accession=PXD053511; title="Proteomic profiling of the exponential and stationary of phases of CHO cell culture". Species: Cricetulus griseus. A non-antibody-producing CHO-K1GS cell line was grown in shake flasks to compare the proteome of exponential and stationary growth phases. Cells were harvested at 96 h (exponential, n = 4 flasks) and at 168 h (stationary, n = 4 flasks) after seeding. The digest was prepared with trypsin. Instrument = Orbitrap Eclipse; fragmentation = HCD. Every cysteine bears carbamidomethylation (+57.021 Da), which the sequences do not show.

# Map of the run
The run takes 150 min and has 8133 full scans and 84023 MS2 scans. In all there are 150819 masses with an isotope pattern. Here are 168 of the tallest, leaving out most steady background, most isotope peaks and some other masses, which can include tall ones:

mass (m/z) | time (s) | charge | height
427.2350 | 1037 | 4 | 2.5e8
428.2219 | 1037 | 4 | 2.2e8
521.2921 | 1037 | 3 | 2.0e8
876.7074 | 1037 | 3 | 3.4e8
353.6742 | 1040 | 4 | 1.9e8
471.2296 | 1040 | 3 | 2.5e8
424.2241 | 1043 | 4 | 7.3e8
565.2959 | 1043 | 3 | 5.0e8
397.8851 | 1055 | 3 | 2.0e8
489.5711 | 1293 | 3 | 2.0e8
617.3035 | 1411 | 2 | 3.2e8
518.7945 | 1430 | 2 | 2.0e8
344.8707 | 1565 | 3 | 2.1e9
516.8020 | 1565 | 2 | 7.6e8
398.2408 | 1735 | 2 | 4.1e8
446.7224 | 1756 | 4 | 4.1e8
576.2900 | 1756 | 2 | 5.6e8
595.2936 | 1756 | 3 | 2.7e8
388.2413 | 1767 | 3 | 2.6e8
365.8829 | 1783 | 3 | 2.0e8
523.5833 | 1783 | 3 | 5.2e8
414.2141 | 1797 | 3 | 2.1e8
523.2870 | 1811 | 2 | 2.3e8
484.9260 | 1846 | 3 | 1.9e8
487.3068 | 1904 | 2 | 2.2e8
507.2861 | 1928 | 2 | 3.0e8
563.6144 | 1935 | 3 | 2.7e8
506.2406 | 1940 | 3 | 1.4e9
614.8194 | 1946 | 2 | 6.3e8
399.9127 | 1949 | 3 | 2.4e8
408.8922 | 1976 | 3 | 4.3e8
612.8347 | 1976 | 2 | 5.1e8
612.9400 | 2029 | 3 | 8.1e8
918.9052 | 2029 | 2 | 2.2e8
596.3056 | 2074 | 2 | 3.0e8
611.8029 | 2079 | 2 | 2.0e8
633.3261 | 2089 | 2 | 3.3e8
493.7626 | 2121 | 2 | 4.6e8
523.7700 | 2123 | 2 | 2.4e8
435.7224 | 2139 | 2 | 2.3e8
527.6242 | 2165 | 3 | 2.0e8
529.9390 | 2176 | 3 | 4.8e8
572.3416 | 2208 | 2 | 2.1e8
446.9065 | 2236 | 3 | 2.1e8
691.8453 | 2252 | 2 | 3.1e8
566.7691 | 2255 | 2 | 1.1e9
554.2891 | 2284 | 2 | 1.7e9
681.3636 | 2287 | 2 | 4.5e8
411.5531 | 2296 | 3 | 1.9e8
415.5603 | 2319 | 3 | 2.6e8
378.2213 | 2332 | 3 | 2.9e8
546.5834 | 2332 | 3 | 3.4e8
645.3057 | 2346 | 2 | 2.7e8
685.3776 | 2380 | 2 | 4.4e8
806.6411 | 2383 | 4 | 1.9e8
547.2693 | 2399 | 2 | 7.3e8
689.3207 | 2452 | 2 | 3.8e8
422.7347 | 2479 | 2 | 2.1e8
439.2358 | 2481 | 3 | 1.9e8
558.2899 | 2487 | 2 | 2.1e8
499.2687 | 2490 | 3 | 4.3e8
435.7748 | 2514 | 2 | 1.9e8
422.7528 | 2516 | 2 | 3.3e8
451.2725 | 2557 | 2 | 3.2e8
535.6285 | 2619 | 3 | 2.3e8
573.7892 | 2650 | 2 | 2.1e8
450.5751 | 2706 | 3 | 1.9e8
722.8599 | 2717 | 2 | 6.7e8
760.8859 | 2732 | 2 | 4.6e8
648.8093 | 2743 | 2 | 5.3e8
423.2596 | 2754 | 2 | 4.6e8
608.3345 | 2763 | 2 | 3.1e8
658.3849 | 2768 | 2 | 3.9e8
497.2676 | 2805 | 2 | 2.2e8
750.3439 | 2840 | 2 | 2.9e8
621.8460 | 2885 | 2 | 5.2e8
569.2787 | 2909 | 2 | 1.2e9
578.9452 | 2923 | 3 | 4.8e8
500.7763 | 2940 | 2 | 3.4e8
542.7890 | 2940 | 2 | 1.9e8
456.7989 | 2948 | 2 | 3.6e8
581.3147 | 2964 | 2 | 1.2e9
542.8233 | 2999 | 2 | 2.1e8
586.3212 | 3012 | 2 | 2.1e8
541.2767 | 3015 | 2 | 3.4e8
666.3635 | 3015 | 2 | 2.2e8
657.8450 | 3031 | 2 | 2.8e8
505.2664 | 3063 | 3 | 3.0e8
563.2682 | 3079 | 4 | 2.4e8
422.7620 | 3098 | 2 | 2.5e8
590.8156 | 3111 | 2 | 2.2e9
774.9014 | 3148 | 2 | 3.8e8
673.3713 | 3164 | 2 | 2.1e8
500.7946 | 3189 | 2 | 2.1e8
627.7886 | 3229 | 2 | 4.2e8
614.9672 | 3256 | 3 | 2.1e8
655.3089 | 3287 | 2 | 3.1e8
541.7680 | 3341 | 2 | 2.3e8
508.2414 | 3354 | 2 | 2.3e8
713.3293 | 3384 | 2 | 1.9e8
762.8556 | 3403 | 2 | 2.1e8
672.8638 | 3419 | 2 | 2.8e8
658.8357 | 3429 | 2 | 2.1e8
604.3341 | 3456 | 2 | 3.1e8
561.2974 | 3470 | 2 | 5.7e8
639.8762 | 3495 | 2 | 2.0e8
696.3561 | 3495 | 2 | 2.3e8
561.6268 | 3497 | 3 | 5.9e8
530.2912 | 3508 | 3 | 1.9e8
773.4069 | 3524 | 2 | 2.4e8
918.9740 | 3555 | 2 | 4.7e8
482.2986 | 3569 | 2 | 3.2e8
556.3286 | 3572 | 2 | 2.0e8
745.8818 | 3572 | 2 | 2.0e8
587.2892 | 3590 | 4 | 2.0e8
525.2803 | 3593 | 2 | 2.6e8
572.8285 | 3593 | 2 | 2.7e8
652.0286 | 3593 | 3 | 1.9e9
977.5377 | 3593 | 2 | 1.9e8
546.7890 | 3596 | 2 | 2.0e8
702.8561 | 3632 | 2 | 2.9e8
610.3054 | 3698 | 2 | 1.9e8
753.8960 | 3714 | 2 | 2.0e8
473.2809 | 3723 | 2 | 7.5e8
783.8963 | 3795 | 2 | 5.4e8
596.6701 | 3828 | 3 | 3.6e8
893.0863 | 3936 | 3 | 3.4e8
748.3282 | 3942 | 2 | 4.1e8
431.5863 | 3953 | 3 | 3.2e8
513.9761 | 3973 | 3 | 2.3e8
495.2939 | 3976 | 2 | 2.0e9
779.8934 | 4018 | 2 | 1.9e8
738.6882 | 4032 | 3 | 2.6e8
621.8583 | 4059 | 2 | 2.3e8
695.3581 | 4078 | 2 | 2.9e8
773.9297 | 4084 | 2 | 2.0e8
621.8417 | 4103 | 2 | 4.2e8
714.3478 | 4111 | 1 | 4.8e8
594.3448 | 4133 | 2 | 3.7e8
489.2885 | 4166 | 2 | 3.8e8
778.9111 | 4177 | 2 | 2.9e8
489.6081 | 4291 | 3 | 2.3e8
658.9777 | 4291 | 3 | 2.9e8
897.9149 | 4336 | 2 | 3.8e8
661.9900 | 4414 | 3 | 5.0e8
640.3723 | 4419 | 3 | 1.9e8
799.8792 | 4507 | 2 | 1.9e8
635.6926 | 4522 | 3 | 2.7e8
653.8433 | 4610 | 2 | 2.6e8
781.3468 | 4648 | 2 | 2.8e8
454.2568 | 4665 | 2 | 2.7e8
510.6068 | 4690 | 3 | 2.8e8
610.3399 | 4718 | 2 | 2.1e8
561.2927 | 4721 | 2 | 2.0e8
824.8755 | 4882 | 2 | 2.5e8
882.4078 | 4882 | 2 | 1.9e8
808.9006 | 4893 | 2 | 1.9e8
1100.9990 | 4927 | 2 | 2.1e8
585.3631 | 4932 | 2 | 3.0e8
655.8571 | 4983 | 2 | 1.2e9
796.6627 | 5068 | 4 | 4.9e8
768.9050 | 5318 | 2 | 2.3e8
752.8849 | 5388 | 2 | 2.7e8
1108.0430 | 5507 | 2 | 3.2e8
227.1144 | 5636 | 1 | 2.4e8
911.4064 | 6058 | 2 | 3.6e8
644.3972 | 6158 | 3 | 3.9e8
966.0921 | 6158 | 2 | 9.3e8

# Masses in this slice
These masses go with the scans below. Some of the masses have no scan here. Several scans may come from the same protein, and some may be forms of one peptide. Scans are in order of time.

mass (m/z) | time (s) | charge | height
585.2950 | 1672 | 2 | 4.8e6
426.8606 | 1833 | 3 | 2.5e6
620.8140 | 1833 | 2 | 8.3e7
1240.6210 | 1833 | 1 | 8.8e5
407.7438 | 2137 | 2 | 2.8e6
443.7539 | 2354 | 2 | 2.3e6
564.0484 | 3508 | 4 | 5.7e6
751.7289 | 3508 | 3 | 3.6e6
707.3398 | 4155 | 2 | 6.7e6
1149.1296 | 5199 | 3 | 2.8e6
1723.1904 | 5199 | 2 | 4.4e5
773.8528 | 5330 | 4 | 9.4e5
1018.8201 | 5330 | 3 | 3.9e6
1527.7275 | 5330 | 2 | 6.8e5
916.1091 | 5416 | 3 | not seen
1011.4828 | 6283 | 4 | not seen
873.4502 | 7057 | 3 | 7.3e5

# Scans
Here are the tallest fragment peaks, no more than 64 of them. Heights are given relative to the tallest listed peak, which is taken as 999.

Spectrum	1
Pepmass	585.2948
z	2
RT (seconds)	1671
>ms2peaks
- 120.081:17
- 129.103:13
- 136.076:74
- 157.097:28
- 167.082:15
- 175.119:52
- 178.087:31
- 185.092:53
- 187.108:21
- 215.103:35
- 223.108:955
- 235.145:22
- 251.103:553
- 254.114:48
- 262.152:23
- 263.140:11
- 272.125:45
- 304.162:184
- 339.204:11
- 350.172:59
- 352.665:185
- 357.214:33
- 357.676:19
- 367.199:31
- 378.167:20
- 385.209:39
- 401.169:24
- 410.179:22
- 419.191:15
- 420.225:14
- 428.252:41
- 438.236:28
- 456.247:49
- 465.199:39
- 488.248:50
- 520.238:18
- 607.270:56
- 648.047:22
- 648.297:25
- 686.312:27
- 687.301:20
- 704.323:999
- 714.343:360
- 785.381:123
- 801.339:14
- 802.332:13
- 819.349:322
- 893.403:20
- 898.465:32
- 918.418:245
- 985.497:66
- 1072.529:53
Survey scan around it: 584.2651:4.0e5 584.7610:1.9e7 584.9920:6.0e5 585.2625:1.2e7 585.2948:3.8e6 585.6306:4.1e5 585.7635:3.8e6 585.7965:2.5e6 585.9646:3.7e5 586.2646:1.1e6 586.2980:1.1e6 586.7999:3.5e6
Match: PSSLAPEPESR (confidence 99%)
From: Adenylate kinase 2, mitochondrial (Ak2, A0A9J7FF76)
Ions assigned:
  714.343 y6
  785.381 y7
  985.497 y9
  1072.529 y10
  185.092 b2
  175.119 y1
  488.248 y4
  456.247 b5
  254.114 b3-H2O
  272.125 b3
  428.252 a5
  385.209 b4
  357.214 a4
  898.465 y8
  367.199 b4-H2O
  157.097 a2
  438.236 b5-H2O
  262.152 y2
  357.676 y6++
  167.082 b2-H2O

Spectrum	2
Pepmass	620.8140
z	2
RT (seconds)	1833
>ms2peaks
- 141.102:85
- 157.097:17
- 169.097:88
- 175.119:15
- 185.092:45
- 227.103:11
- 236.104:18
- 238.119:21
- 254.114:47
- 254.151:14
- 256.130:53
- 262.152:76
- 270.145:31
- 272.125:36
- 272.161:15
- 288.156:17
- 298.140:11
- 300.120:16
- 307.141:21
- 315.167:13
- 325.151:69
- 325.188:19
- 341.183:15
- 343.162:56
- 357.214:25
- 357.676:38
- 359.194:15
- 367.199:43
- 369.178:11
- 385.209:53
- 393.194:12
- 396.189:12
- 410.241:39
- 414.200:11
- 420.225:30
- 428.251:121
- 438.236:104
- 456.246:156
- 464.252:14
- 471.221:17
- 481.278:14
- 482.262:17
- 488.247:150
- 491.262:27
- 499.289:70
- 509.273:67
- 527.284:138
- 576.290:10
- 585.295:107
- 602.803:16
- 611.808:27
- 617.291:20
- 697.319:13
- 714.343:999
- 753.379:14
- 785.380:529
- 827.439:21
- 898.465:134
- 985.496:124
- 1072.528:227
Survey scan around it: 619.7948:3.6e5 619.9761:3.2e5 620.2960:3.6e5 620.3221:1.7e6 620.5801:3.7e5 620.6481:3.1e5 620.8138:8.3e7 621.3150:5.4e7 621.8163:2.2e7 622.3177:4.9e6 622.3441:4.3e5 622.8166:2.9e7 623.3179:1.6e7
Against scan 1, the neutral mass is about 71.04 Da heavier. Shared peaks include scan 1's y2, y4, y6, y6++, y7, y8, y9 and y10. Moved by the same mass: scan 1's b2 to 256.130 (b3 here), b3 to 343.162 (b4 here), b4 to 456.246 (b5 here), b5 to 527.284 (b6 here).
Match: APSSLAPEPESR (confidence 99%)
From: Adenylate kinase 2, mitochondrial (Ak2, A0A9J7FF76)
Ions assigned:
  714.343 y6
  785.380 y7
  1072.528 y10
  456.246 b5
  488.247 y4
  527.284 b6
  898.465 y8
  985.496 y9
  428.251 a5
  585.295 y11++
  438.236 b5-H2O
  169.097 b2
  141.102 a2
  262.152 y2
  499.289 a6
  325.151 b4-H2O
  509.273 b6-H2O
  343.162 b4
  385.209 int(PSSL)
  256.130 b3
  254.114 int(PSS-H2O)
  185.092 int(PS)
  357.676 y6++
  272.125 int(PSS)
  270.145 int(SSL-H2O)
  611.808 parent-H2O++
  238.119 b3-H2O
  617.291 y5
  288.156 int(SSL)
  471.221 y4-NH3
  157.097 int(PS-CO)
  272.161 int(SLA)
  359.194 int(SSLA)
  175.119 y1
  254.151 int(SLA-H2O)
  753.379 b8
  697.319 y6-NH3
  315.167 a4
  393.194 y7++
  298.140 int(APE)
  227.103 int(PE)
  576.290 y11-H2O++

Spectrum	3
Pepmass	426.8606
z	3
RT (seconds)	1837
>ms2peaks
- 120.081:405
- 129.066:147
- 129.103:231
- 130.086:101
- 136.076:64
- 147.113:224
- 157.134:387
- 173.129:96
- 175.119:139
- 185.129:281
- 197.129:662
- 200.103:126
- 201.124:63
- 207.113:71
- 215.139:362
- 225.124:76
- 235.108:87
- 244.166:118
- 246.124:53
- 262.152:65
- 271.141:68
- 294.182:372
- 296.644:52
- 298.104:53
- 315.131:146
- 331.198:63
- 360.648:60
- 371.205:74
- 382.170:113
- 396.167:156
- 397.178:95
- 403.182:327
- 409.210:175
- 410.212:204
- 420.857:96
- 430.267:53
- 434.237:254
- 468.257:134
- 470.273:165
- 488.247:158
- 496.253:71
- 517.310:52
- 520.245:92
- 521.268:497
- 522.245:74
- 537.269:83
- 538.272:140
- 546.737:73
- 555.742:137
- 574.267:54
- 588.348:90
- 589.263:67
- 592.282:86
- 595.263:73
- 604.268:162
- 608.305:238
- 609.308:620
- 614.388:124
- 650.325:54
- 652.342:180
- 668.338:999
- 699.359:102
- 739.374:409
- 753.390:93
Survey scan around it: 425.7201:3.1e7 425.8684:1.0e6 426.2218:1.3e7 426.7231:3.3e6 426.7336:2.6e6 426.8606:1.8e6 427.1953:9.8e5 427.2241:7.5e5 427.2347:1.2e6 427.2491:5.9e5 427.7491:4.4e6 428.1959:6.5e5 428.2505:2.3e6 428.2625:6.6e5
Match: APSSLAPEPESR + a calcium ion in place of two protons (+37.947 Da) (site open) (confidence 40%) or anything else (confidence 60%)
From: Adenylate kinase 2, mitochondrial (Ak2, A0A9J7FF76), if the peptide is right
Ions assigned:
  403.182 y11+++
  604.268 y11++
  488.247 y4
  175.119 y1
  555.742 y10++
  420.857 parent-H2O+++
  546.737 y10-H2O++
  595.263 y11-H2O++
  262.152 y2

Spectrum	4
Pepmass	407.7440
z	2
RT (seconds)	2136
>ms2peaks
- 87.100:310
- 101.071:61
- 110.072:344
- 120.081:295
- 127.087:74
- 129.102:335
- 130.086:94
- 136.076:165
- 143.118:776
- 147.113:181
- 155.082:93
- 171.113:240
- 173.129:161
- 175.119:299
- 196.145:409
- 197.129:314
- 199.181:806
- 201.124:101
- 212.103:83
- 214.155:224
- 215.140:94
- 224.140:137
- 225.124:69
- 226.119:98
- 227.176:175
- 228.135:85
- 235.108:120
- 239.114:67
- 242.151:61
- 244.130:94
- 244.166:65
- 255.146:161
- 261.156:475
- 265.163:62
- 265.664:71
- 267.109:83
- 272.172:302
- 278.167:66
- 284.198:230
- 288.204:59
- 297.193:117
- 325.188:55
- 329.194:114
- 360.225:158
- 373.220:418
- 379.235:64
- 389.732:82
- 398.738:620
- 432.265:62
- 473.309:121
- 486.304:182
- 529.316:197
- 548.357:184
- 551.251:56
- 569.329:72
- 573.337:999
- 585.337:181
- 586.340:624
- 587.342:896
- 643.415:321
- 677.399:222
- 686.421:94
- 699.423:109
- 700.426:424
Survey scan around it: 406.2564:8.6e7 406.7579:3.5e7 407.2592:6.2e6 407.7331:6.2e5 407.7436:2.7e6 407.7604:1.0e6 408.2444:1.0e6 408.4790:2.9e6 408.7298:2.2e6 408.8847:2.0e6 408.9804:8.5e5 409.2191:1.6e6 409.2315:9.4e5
Match: QLSLTPR (confidence 90%)
Ions assigned:
  573.337 y5
  398.738 parent-H2O++
  373.220 y3
  272.172 y2
  175.119 y1
  214.155 a2
  486.304 y4
  255.146 y2-NH3
  224.140 b2-H2O
  686.421 y6
  225.124 b2-NH3
  278.167 y5-H2O++
  242.151 b2
  101.071 a1

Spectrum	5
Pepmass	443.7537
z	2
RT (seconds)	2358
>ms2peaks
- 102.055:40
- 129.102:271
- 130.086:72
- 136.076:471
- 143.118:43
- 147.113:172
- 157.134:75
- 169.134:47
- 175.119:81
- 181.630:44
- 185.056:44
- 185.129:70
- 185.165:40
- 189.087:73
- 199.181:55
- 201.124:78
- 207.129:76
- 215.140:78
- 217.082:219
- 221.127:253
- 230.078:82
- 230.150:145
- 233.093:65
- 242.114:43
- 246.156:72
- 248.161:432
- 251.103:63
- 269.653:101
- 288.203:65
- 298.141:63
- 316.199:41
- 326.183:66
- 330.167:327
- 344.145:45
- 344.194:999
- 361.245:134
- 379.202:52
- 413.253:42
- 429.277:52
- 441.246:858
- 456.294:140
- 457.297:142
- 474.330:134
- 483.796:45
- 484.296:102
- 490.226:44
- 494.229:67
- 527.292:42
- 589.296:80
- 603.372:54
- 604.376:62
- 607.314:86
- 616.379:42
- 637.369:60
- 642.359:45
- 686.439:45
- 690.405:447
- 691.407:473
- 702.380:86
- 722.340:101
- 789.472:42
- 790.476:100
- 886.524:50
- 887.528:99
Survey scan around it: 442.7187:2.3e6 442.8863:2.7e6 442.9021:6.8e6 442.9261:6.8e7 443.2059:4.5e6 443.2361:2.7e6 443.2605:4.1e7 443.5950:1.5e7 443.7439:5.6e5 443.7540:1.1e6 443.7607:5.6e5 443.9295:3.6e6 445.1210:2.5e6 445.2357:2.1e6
Match: TLDTPAIR (confidence 70%) or ALLVEDAR (confidence 15%) or anything else (confidence 15%)
The fragments do not clearly separate these candidates.
From: Uncharacterized protein (I79_005676, G3H5T5), if the peptide is right
Ions assigned, assuming the first:
  330.167 b3
  456.294 y4
  175.119 y1
  215.140 b2
  288.203 y2

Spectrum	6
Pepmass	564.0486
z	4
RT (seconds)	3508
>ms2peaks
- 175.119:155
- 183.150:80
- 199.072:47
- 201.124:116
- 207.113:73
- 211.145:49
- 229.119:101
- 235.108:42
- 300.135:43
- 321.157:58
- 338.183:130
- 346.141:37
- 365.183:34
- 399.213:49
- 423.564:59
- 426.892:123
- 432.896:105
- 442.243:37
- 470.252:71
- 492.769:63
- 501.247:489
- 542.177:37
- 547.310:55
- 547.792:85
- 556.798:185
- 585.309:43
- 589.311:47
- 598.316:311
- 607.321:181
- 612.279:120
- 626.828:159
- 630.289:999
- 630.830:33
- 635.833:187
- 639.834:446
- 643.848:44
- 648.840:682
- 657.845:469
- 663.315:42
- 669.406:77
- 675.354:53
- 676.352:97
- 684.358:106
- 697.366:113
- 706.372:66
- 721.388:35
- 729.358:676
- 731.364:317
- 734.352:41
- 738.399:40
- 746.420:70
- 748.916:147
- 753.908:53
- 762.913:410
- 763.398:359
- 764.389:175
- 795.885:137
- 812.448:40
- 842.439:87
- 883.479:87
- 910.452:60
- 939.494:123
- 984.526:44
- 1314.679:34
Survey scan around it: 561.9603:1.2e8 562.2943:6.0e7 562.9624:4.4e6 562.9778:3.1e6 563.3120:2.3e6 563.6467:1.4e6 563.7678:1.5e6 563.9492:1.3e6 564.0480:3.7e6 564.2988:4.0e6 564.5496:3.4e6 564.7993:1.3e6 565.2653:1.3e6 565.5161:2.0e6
Match: IRLEAYHTQTTPLVEYYR (confidence 99%)
From: Adenylate kinase 2, mitochondrial (Ak2, A0A9J7FF76)
Ions assigned:
  630.289 y4
  648.840 b11-H2O++
  729.358 y5
  501.247 y3
  657.845 b11++
  762.913 b13++
  598.316 b10-H2O++
  556.798 b9++
  607.321 b10++
  175.119 y1
  338.183 y2
  939.494 y7
  612.279 y4-H2O
  201.124 int(VE-CO)
  697.366 b12-H2O++
  229.119 int(VE)
  842.439 y6
  883.479 b7
  547.792 b9-H2O++
  183.150 int(PL-CO)
  207.113 int(AY-CO)
  470.252 y7++
  746.420 b6
  706.372 b12++
  492.769 b8++
  321.157 y2-NH3
  753.908 b13-H2O++
  211.145 int(PL)
  984.526 b8
  235.108 int(AY)
  812.448 b14++
  442.243 b7++
  1314.679 b11
  365.183 y5++

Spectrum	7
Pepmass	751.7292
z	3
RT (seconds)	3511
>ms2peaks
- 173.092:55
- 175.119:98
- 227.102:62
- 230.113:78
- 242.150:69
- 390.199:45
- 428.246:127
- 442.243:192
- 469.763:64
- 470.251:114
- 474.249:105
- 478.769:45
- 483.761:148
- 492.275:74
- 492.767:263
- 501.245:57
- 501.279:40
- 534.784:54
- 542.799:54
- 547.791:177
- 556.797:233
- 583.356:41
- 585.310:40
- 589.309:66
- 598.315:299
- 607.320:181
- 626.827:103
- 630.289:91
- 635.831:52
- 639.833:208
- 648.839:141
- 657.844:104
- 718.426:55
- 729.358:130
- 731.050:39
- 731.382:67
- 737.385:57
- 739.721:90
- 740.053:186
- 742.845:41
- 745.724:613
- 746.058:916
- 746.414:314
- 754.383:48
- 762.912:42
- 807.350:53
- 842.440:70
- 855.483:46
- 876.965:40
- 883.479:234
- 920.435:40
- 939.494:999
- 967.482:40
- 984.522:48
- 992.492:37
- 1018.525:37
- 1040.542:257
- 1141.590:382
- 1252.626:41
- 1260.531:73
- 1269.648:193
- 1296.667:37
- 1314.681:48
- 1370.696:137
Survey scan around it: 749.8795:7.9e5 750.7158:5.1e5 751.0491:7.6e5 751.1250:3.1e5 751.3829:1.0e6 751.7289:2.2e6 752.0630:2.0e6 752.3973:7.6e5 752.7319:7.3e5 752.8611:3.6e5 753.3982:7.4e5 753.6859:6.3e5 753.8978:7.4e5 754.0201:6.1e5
The same neutral mass as scan 6, at another charge and at about the same time. Shared peaks include that scan's b13++, y1, y3, y4, y5, y6, y7 and y7++.
Match: IRLEAYHTQTTPLVEYYR (confidence 99%)
From: Adenylate kinase 2, mitochondrial (Ak2, A0A9J7FF76)
Ions assigned:
  939.494 y7
  746.058 parent-NH3+++
  745.724 parent-H2O+++
  1141.590 y9
  746.414 b6
  598.315 b10-H2O++
  492.767 b8++
  1040.542 y8
  883.479 b7
  556.797 b9++
  1269.648 y10
  442.243 b7++
  607.320 b10++
  547.791 b9-H2O++
  483.761 b8-H2O++
  648.839 b11-H2O++
  1370.696 y11
  729.358 y5
  470.251 y7++
  657.844 b11++
  175.119 y1
  630.289 y4
  230.113 int(TQ)
  842.440 y6
  501.245 y3
  718.426 a6
  754.383 y12++
  984.522 b8
  1314.681 b11
  855.483 a7
  762.912 b13++
  1252.626 y10-NH3
  583.356 b5
  876.965 b15++
  992.492 y16++
  1296.667 b11-H2O

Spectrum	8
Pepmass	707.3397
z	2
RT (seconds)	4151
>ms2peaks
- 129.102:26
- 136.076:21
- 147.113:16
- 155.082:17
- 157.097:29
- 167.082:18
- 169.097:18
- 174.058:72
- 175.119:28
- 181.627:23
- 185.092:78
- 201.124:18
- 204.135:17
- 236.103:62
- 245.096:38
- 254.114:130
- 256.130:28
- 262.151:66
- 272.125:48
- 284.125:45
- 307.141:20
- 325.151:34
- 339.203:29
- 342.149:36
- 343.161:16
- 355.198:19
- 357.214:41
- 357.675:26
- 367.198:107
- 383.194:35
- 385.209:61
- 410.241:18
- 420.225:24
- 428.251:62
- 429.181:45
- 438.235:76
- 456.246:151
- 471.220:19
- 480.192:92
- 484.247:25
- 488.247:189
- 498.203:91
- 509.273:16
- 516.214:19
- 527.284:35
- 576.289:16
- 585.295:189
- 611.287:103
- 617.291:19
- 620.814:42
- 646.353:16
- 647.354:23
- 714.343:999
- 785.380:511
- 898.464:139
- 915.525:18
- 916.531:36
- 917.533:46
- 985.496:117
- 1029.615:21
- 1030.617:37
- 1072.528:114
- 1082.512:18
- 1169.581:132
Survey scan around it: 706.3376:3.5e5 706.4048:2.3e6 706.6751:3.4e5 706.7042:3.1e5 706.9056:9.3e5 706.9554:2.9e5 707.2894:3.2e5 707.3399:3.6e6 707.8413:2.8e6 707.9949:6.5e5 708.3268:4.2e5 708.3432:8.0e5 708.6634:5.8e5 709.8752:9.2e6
Relative to scan 2, this peptide measures about 173.05 Da heavier. The peaks in common include that scan's y5, y6, y6++, y7, y8, y9, y10 and y11++. Shifted by that mass: that scan's b2 to 342.149 (b3 here), b3 to 429.181 (b4 here), b4 to 516.214 (b5 here).
Match: [+42.0106]-MAPSSLAPEPESR (confidence 99%)
From: Adenylate kinase 2, mitochondrial (Ak2, A0A9J7FF76)
Ions assigned:
  714.343 y6
  785.380 y7
  488.247 y4
  585.295 y11++
  456.246 int(PSSLA)
  898.464 y8
  1169.581 y11
  254.114 int(PSS-H2O)
  985.496 y9
  1072.528 y10
  611.287 b6-H2O
  498.203 b5-H2O
  185.092 int(PS)
  174.058 b1
  262.151 y2
  385.209 int(PSSL)
  272.125 int(PSS)
  429.181 b4
  620.814 y12++
  245.096 b2
  342.149 b3
  157.097 int(PS-CO)
  175.119 y1
  256.130 int(APS)
  357.675 y6++
  484.247 y9-H2O++
  471.220 y4-NH3
  516.214 b5
  617.291 y5
  201.124 int(SL)
  169.097 int(AP)
  167.082 int(PS-H2O)
  343.161 int(APSS)
  576.289 y11-H2O++

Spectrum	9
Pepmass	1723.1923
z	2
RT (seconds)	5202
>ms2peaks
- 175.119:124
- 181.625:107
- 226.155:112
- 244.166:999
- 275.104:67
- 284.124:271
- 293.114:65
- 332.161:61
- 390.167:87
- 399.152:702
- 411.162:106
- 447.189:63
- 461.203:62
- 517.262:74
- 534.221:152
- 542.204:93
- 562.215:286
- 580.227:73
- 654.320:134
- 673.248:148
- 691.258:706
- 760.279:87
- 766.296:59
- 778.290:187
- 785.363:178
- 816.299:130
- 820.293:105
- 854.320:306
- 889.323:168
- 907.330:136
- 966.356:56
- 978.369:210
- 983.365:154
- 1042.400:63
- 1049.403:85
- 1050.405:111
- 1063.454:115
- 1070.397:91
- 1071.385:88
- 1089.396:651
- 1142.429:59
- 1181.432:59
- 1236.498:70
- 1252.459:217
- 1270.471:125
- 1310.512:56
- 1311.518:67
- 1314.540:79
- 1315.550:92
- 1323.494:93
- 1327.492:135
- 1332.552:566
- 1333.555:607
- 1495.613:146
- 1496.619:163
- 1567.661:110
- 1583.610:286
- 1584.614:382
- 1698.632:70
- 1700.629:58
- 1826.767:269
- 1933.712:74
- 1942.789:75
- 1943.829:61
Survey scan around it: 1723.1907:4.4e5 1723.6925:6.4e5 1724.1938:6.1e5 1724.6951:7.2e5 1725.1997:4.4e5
Match: [+42.0106]-SYPADDYESEAAYDPYAYPGDYDMHTGDPK (confidence 99%)
From: Eukaryotic translation initiation factor 3 subunit L (Eif3l, A0A8C2MQ91)
Ions assigned:
  244.166 y2
  691.258 b6
  399.152 int(PADD)
  1333.555 y12 isotope
  1332.552 y12
  854.320 b7
  562.215 int(PADDY)
  284.124 int(PAD)
  1826.767 y16
  1252.459 b11-H2O
  785.363 y7
  1496.619 y13 isotope
  983.365 b8
  673.248 b6-H2O
  1495.613 y13
  654.320 y6
  1270.471 b11
  1063.454 y9
  226.155 y2-H2O
  411.162 int(HTGD)
  1323.494 b12-H2O
  1315.550 y12-H2O isotope
  1070.397 b9
  390.167 b3
  1314.540 y12-H2O
  517.262 y5
  1698.632 b15-H2O
  275.104 b2-H2O
  293.114 b2
  447.189 int(YPAD)
  1042.400 a9
  461.203 b4
  332.161 int(YPA)
  1181.432 b10-H2O

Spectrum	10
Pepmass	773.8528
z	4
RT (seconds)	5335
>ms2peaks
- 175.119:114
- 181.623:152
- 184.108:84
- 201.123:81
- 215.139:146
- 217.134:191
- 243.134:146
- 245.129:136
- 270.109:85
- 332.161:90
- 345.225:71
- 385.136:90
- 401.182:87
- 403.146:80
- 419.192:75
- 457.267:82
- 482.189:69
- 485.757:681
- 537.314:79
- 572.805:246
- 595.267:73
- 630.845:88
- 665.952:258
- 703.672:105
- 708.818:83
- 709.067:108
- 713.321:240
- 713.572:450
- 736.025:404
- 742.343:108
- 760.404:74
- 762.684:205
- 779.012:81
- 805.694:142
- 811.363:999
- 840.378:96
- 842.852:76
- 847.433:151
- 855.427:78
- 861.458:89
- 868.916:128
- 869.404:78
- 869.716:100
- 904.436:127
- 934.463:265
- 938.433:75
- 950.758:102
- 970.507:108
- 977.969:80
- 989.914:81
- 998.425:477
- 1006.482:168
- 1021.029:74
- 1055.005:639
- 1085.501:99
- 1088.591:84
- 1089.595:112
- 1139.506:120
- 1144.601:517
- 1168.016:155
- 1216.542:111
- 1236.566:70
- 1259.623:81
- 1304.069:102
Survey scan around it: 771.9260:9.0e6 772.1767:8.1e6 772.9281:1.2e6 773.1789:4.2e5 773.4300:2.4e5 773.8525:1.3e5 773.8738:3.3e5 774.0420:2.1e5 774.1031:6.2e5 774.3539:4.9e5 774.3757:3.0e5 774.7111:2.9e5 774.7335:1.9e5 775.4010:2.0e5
Match: IEPFSSPPELPDVMKPQDSGGSANEQAVQ, carrying a calcium ion in place of two protons (+37.947 Da) at an undetermined site (confidence 40%) or anything else (confidence 60%)
From: Elongin-B (Elob, A0A8C2MCD5), if the peptide is right
Ions assigned:
  998.425 y19++
  713.572 y27++++ isotope
  713.321 y27++++
  1168.016 y22++
  243.134 b2
  215.139 a2
  1216.542 y23++
  989.914 y19-NH3++
  855.427 b8
  842.852 y16++

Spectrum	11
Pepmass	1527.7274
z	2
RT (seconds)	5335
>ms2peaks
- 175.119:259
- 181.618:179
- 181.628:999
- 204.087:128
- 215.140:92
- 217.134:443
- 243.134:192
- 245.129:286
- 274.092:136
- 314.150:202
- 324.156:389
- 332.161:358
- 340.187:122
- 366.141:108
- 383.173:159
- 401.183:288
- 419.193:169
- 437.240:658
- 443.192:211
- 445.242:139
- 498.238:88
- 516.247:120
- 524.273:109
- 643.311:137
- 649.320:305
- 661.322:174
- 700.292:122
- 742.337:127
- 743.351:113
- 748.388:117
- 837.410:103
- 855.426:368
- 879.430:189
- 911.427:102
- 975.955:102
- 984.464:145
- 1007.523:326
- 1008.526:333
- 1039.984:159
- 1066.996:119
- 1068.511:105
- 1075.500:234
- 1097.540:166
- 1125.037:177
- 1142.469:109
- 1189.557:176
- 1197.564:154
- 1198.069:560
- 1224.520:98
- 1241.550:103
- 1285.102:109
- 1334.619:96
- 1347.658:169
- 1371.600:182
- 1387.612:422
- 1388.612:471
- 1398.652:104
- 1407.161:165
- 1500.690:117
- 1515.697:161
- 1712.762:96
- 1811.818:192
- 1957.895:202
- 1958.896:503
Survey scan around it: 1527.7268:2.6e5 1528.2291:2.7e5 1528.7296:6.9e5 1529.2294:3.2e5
Match: IEPFSSPPELPDVMKPQDSGGSANEQAVQ (confidence 90%)
From: Elongin-B (Elob, A0A8C2MCD5)
Ions assigned:
  1388.612 y14 isotope
  1387.612 y14
  855.426 b8
  1957.895 y19
  243.134 b2
  661.322 b6
  1097.540 b10
  1515.697 y15
  1197.564 y23++
  984.464 b9
  445.242 y4
  643.311 b6-H2O
  742.337 y7-NH3
  340.187 b3
  837.410 b8-H2O
  215.140 a2

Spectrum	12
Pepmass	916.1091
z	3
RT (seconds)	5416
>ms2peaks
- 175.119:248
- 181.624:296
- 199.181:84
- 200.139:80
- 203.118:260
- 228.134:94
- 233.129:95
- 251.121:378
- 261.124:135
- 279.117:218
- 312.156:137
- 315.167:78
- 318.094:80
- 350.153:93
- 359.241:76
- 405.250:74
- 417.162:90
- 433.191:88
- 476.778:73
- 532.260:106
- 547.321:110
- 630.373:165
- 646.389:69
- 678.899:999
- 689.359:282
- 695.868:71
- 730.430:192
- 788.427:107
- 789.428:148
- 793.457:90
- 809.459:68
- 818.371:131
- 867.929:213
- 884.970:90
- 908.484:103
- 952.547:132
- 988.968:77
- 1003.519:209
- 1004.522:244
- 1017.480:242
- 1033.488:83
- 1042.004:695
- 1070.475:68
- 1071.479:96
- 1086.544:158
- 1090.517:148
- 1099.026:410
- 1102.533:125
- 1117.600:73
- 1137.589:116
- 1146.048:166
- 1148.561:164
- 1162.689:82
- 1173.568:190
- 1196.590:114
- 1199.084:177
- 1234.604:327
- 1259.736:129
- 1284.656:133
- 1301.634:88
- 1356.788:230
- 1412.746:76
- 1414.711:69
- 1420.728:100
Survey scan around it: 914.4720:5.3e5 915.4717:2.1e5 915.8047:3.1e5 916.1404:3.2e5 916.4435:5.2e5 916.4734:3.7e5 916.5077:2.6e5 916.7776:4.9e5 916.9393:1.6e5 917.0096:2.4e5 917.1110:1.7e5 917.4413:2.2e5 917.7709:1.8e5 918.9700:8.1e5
Match: FMATVNPEEEADKFQTDFVTSAIR (confidence 99%)
From: Leucine-rich repeat and WD repeat-containing protein 1 (Lrwd1, A0A8C2QKM5)
Ions assigned:
  1042.004 y18++
  1099.026 y19++
  251.121 a2
  1234.604 y22++
  175.119 y1
  279.117 b2
  1199.084 y21++
  1148.561 y20++
  1090.517 y19-NH3++
  1284.656 y11
  1137.589 y10
  547.321 y5
  532.260 b5-H2O
  908.484 y8
  350.153 b3
  793.457 y7
  433.191 b4-H2O
  1033.488 y18-NH3++
  315.167 int(TVN)
  1412.746 y12
  359.241 y3
  646.389 y6

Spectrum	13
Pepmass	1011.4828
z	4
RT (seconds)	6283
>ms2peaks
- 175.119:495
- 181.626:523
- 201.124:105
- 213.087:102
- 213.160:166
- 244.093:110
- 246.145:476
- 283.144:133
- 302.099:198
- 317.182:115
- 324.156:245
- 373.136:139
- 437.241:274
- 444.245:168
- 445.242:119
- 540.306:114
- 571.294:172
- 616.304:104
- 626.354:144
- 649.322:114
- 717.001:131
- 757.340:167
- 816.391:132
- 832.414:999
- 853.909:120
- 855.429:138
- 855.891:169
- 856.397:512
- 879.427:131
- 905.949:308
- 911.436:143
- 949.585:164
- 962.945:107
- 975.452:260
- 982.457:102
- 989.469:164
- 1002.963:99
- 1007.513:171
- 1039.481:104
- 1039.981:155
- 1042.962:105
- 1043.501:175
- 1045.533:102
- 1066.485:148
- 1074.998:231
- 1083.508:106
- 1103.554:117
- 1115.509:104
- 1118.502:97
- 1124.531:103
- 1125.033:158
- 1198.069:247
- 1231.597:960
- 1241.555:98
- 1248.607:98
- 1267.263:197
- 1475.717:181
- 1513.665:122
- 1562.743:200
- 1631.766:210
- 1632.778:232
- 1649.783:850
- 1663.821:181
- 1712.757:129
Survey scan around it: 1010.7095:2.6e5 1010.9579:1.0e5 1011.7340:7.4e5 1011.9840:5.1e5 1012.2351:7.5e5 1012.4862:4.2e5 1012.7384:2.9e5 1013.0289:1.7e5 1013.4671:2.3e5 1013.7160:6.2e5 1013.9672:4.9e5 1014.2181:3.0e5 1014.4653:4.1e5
Against scan 11, this peptide measures about 988.46 Da heavier. Shared peaks include that scan's y4. Shifted by that mass: that scan's b2 to 1231.597 (b11 here), b6 to 1649.783 (b15 here).
Match: ADDAFEALRIEPFSSPPELPDVMKPQDSGGSANEQAVQ (confidence 90%)
From: Elongin-B (Elob, A0A8C2MCD5)
Ions assigned:
  1231.597 b11
  1649.783 b15
  246.145 y2
  437.241 int(PPEL)
  324.156 int(PPE)
  1632.778 b15-H2O isotope
  1631.766 b15-H2O
  1562.743 b14
  302.099 b3
  1475.717 b13
  571.294 int(PDVMK)
  989.469 b9
  373.136 b4
  816.391 b15-H2O++
  445.242 y4
  317.182 y3
  649.322 int(PPELPD)
  616.304 b11++

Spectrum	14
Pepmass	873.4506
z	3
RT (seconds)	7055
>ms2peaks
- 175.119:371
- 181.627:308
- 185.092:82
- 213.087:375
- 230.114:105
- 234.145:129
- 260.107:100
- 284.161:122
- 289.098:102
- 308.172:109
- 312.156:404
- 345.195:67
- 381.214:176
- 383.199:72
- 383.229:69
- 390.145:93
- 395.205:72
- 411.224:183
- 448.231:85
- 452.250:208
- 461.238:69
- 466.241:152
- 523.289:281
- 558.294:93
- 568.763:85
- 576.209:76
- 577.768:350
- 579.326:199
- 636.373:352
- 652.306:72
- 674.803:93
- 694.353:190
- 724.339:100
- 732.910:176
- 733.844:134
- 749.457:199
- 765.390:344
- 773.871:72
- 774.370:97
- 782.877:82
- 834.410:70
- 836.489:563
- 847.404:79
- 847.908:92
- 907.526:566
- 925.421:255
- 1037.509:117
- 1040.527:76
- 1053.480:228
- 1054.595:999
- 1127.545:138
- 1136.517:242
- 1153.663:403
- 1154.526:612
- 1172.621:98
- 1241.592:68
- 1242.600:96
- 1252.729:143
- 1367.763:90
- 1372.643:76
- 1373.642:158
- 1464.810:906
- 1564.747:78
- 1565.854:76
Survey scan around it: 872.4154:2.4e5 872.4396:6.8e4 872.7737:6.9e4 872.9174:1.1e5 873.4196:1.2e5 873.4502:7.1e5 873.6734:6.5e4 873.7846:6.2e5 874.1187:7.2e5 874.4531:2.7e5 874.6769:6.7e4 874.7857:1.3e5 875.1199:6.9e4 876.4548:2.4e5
Match: GIHSAIDACQTPDVVFASILAAFSK (confidence 99%)
From: Adenylate kinase 2, mitochondrial (Ak2, A0A9J7FF76)
Ions assigned:
  1054.595 y10
  1464.810 y14
  1154.526 b11
  907.526 y9
  836.489 y8
  312.156 int(PDV)
  1153.663 y11
  213.087 int(PD)
  636.373 y6
  577.768 b11++
  765.390 b8
  523.289 y5
  925.421 b9
  1136.517 b11-H2O
  1053.480 b10
  452.250 y4
  749.457 y7
  579.326 b6
  694.353 b7
  411.224 int(PDVV)
  732.910 y14++
  381.214 y3
  466.241 b5
  1252.729 y12
  234.145 y2
  308.172 b3
  230.114 int(QT)
  289.098 int(CQ)
  724.339 b14-H2O++
  774.370 b15-NH3++
  674.803 b13-H2O++
  558.294 int(PDVVF)
  390.145 int(CQT)
  847.908 b16-H2O++ isotope
  1367.763 y13
  448.231 b5-H2O
  568.763 b11-H2O++
  185.092 int(PD-CO)
  782.877 b15++
  847.404 b16-H2O++
  1564.747 b15
  1565.854 y15
  383.199 b8++
  395.205 b4
  773.871 b15-H2O++
  461.238 int(DVVF)

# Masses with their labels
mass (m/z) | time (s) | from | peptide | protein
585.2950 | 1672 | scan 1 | PSSLAPEPESR | Ak2
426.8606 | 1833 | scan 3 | APSSLAPEPESR plus a calcium ion in place of two protons (+37.947 Da), site not determined (only a guess) | Ak2, if the peptide is right
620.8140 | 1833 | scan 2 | APSSLAPEPESR | Ak2
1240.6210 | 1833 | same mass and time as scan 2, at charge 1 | APSSLAPEPESR | Ak2
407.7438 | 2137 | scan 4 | QLSLTPR | -
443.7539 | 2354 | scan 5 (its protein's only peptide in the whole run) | TLDTPAIR (uncertain) | Uncharacterized protein (G3H5T5), if the peptide is right (rests on one peptide)
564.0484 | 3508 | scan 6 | IRLEAYHTQTTPLVEYYR | Ak2
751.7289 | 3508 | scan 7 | IRLEAYHTQTTPLVEYYR | Ak2
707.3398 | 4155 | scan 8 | [+42.0106]-MAPSSLAPEPESR | Ak2
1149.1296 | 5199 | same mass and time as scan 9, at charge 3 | [+42.0106]-SYPADDYESEAAYDPYAYPGDYDMHTGDPK | Eif3l
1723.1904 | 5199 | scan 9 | [+42.0106]-SYPADDYESEAAYDPYAYPGDYDMHTGDPK | Eif3l
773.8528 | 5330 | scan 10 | IEPFSSPPELPDVMKPQDSGGSANEQAVQ plus a calcium ion in place of two protons (+37.947 Da), site not determined (only a guess) | Elob, if the peptide is right
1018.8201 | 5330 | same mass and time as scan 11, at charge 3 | IEPFSSPPELPDVMKPQDSGGSANEQAVQ | Elob
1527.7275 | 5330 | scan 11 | IEPFSSPPELPDVMKPQDSGGSANEQAVQ | Elob
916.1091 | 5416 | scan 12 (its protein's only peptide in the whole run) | FMATVNPEEEADKFQTDFVTSAIR | Lrwd1 (rests on one peptide)
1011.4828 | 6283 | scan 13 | ADDAFEALRIEPFSSPPELPDVMKPQDSGGSANEQAVQ | Elob
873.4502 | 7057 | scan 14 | GIHSAIDACQTPDVVFASILAAFSK | Ak2

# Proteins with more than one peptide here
- Scans 1, 2, 6, 7, 8 and 14: 5 peptides of Adenylate kinase 2, mitochondrial (Ak2, A0A9J7FF76). These scans cover residues 1-13, 185-202 and 205-229 of its 239 residues. Scan 3 may belong here too.
- Scans 11 and 13: 2 peptides of Elongin-B (Elob, A0A8C2MCD5). These scans cover residues 81-118 of its 118 residues. Scan 10 may belong here too.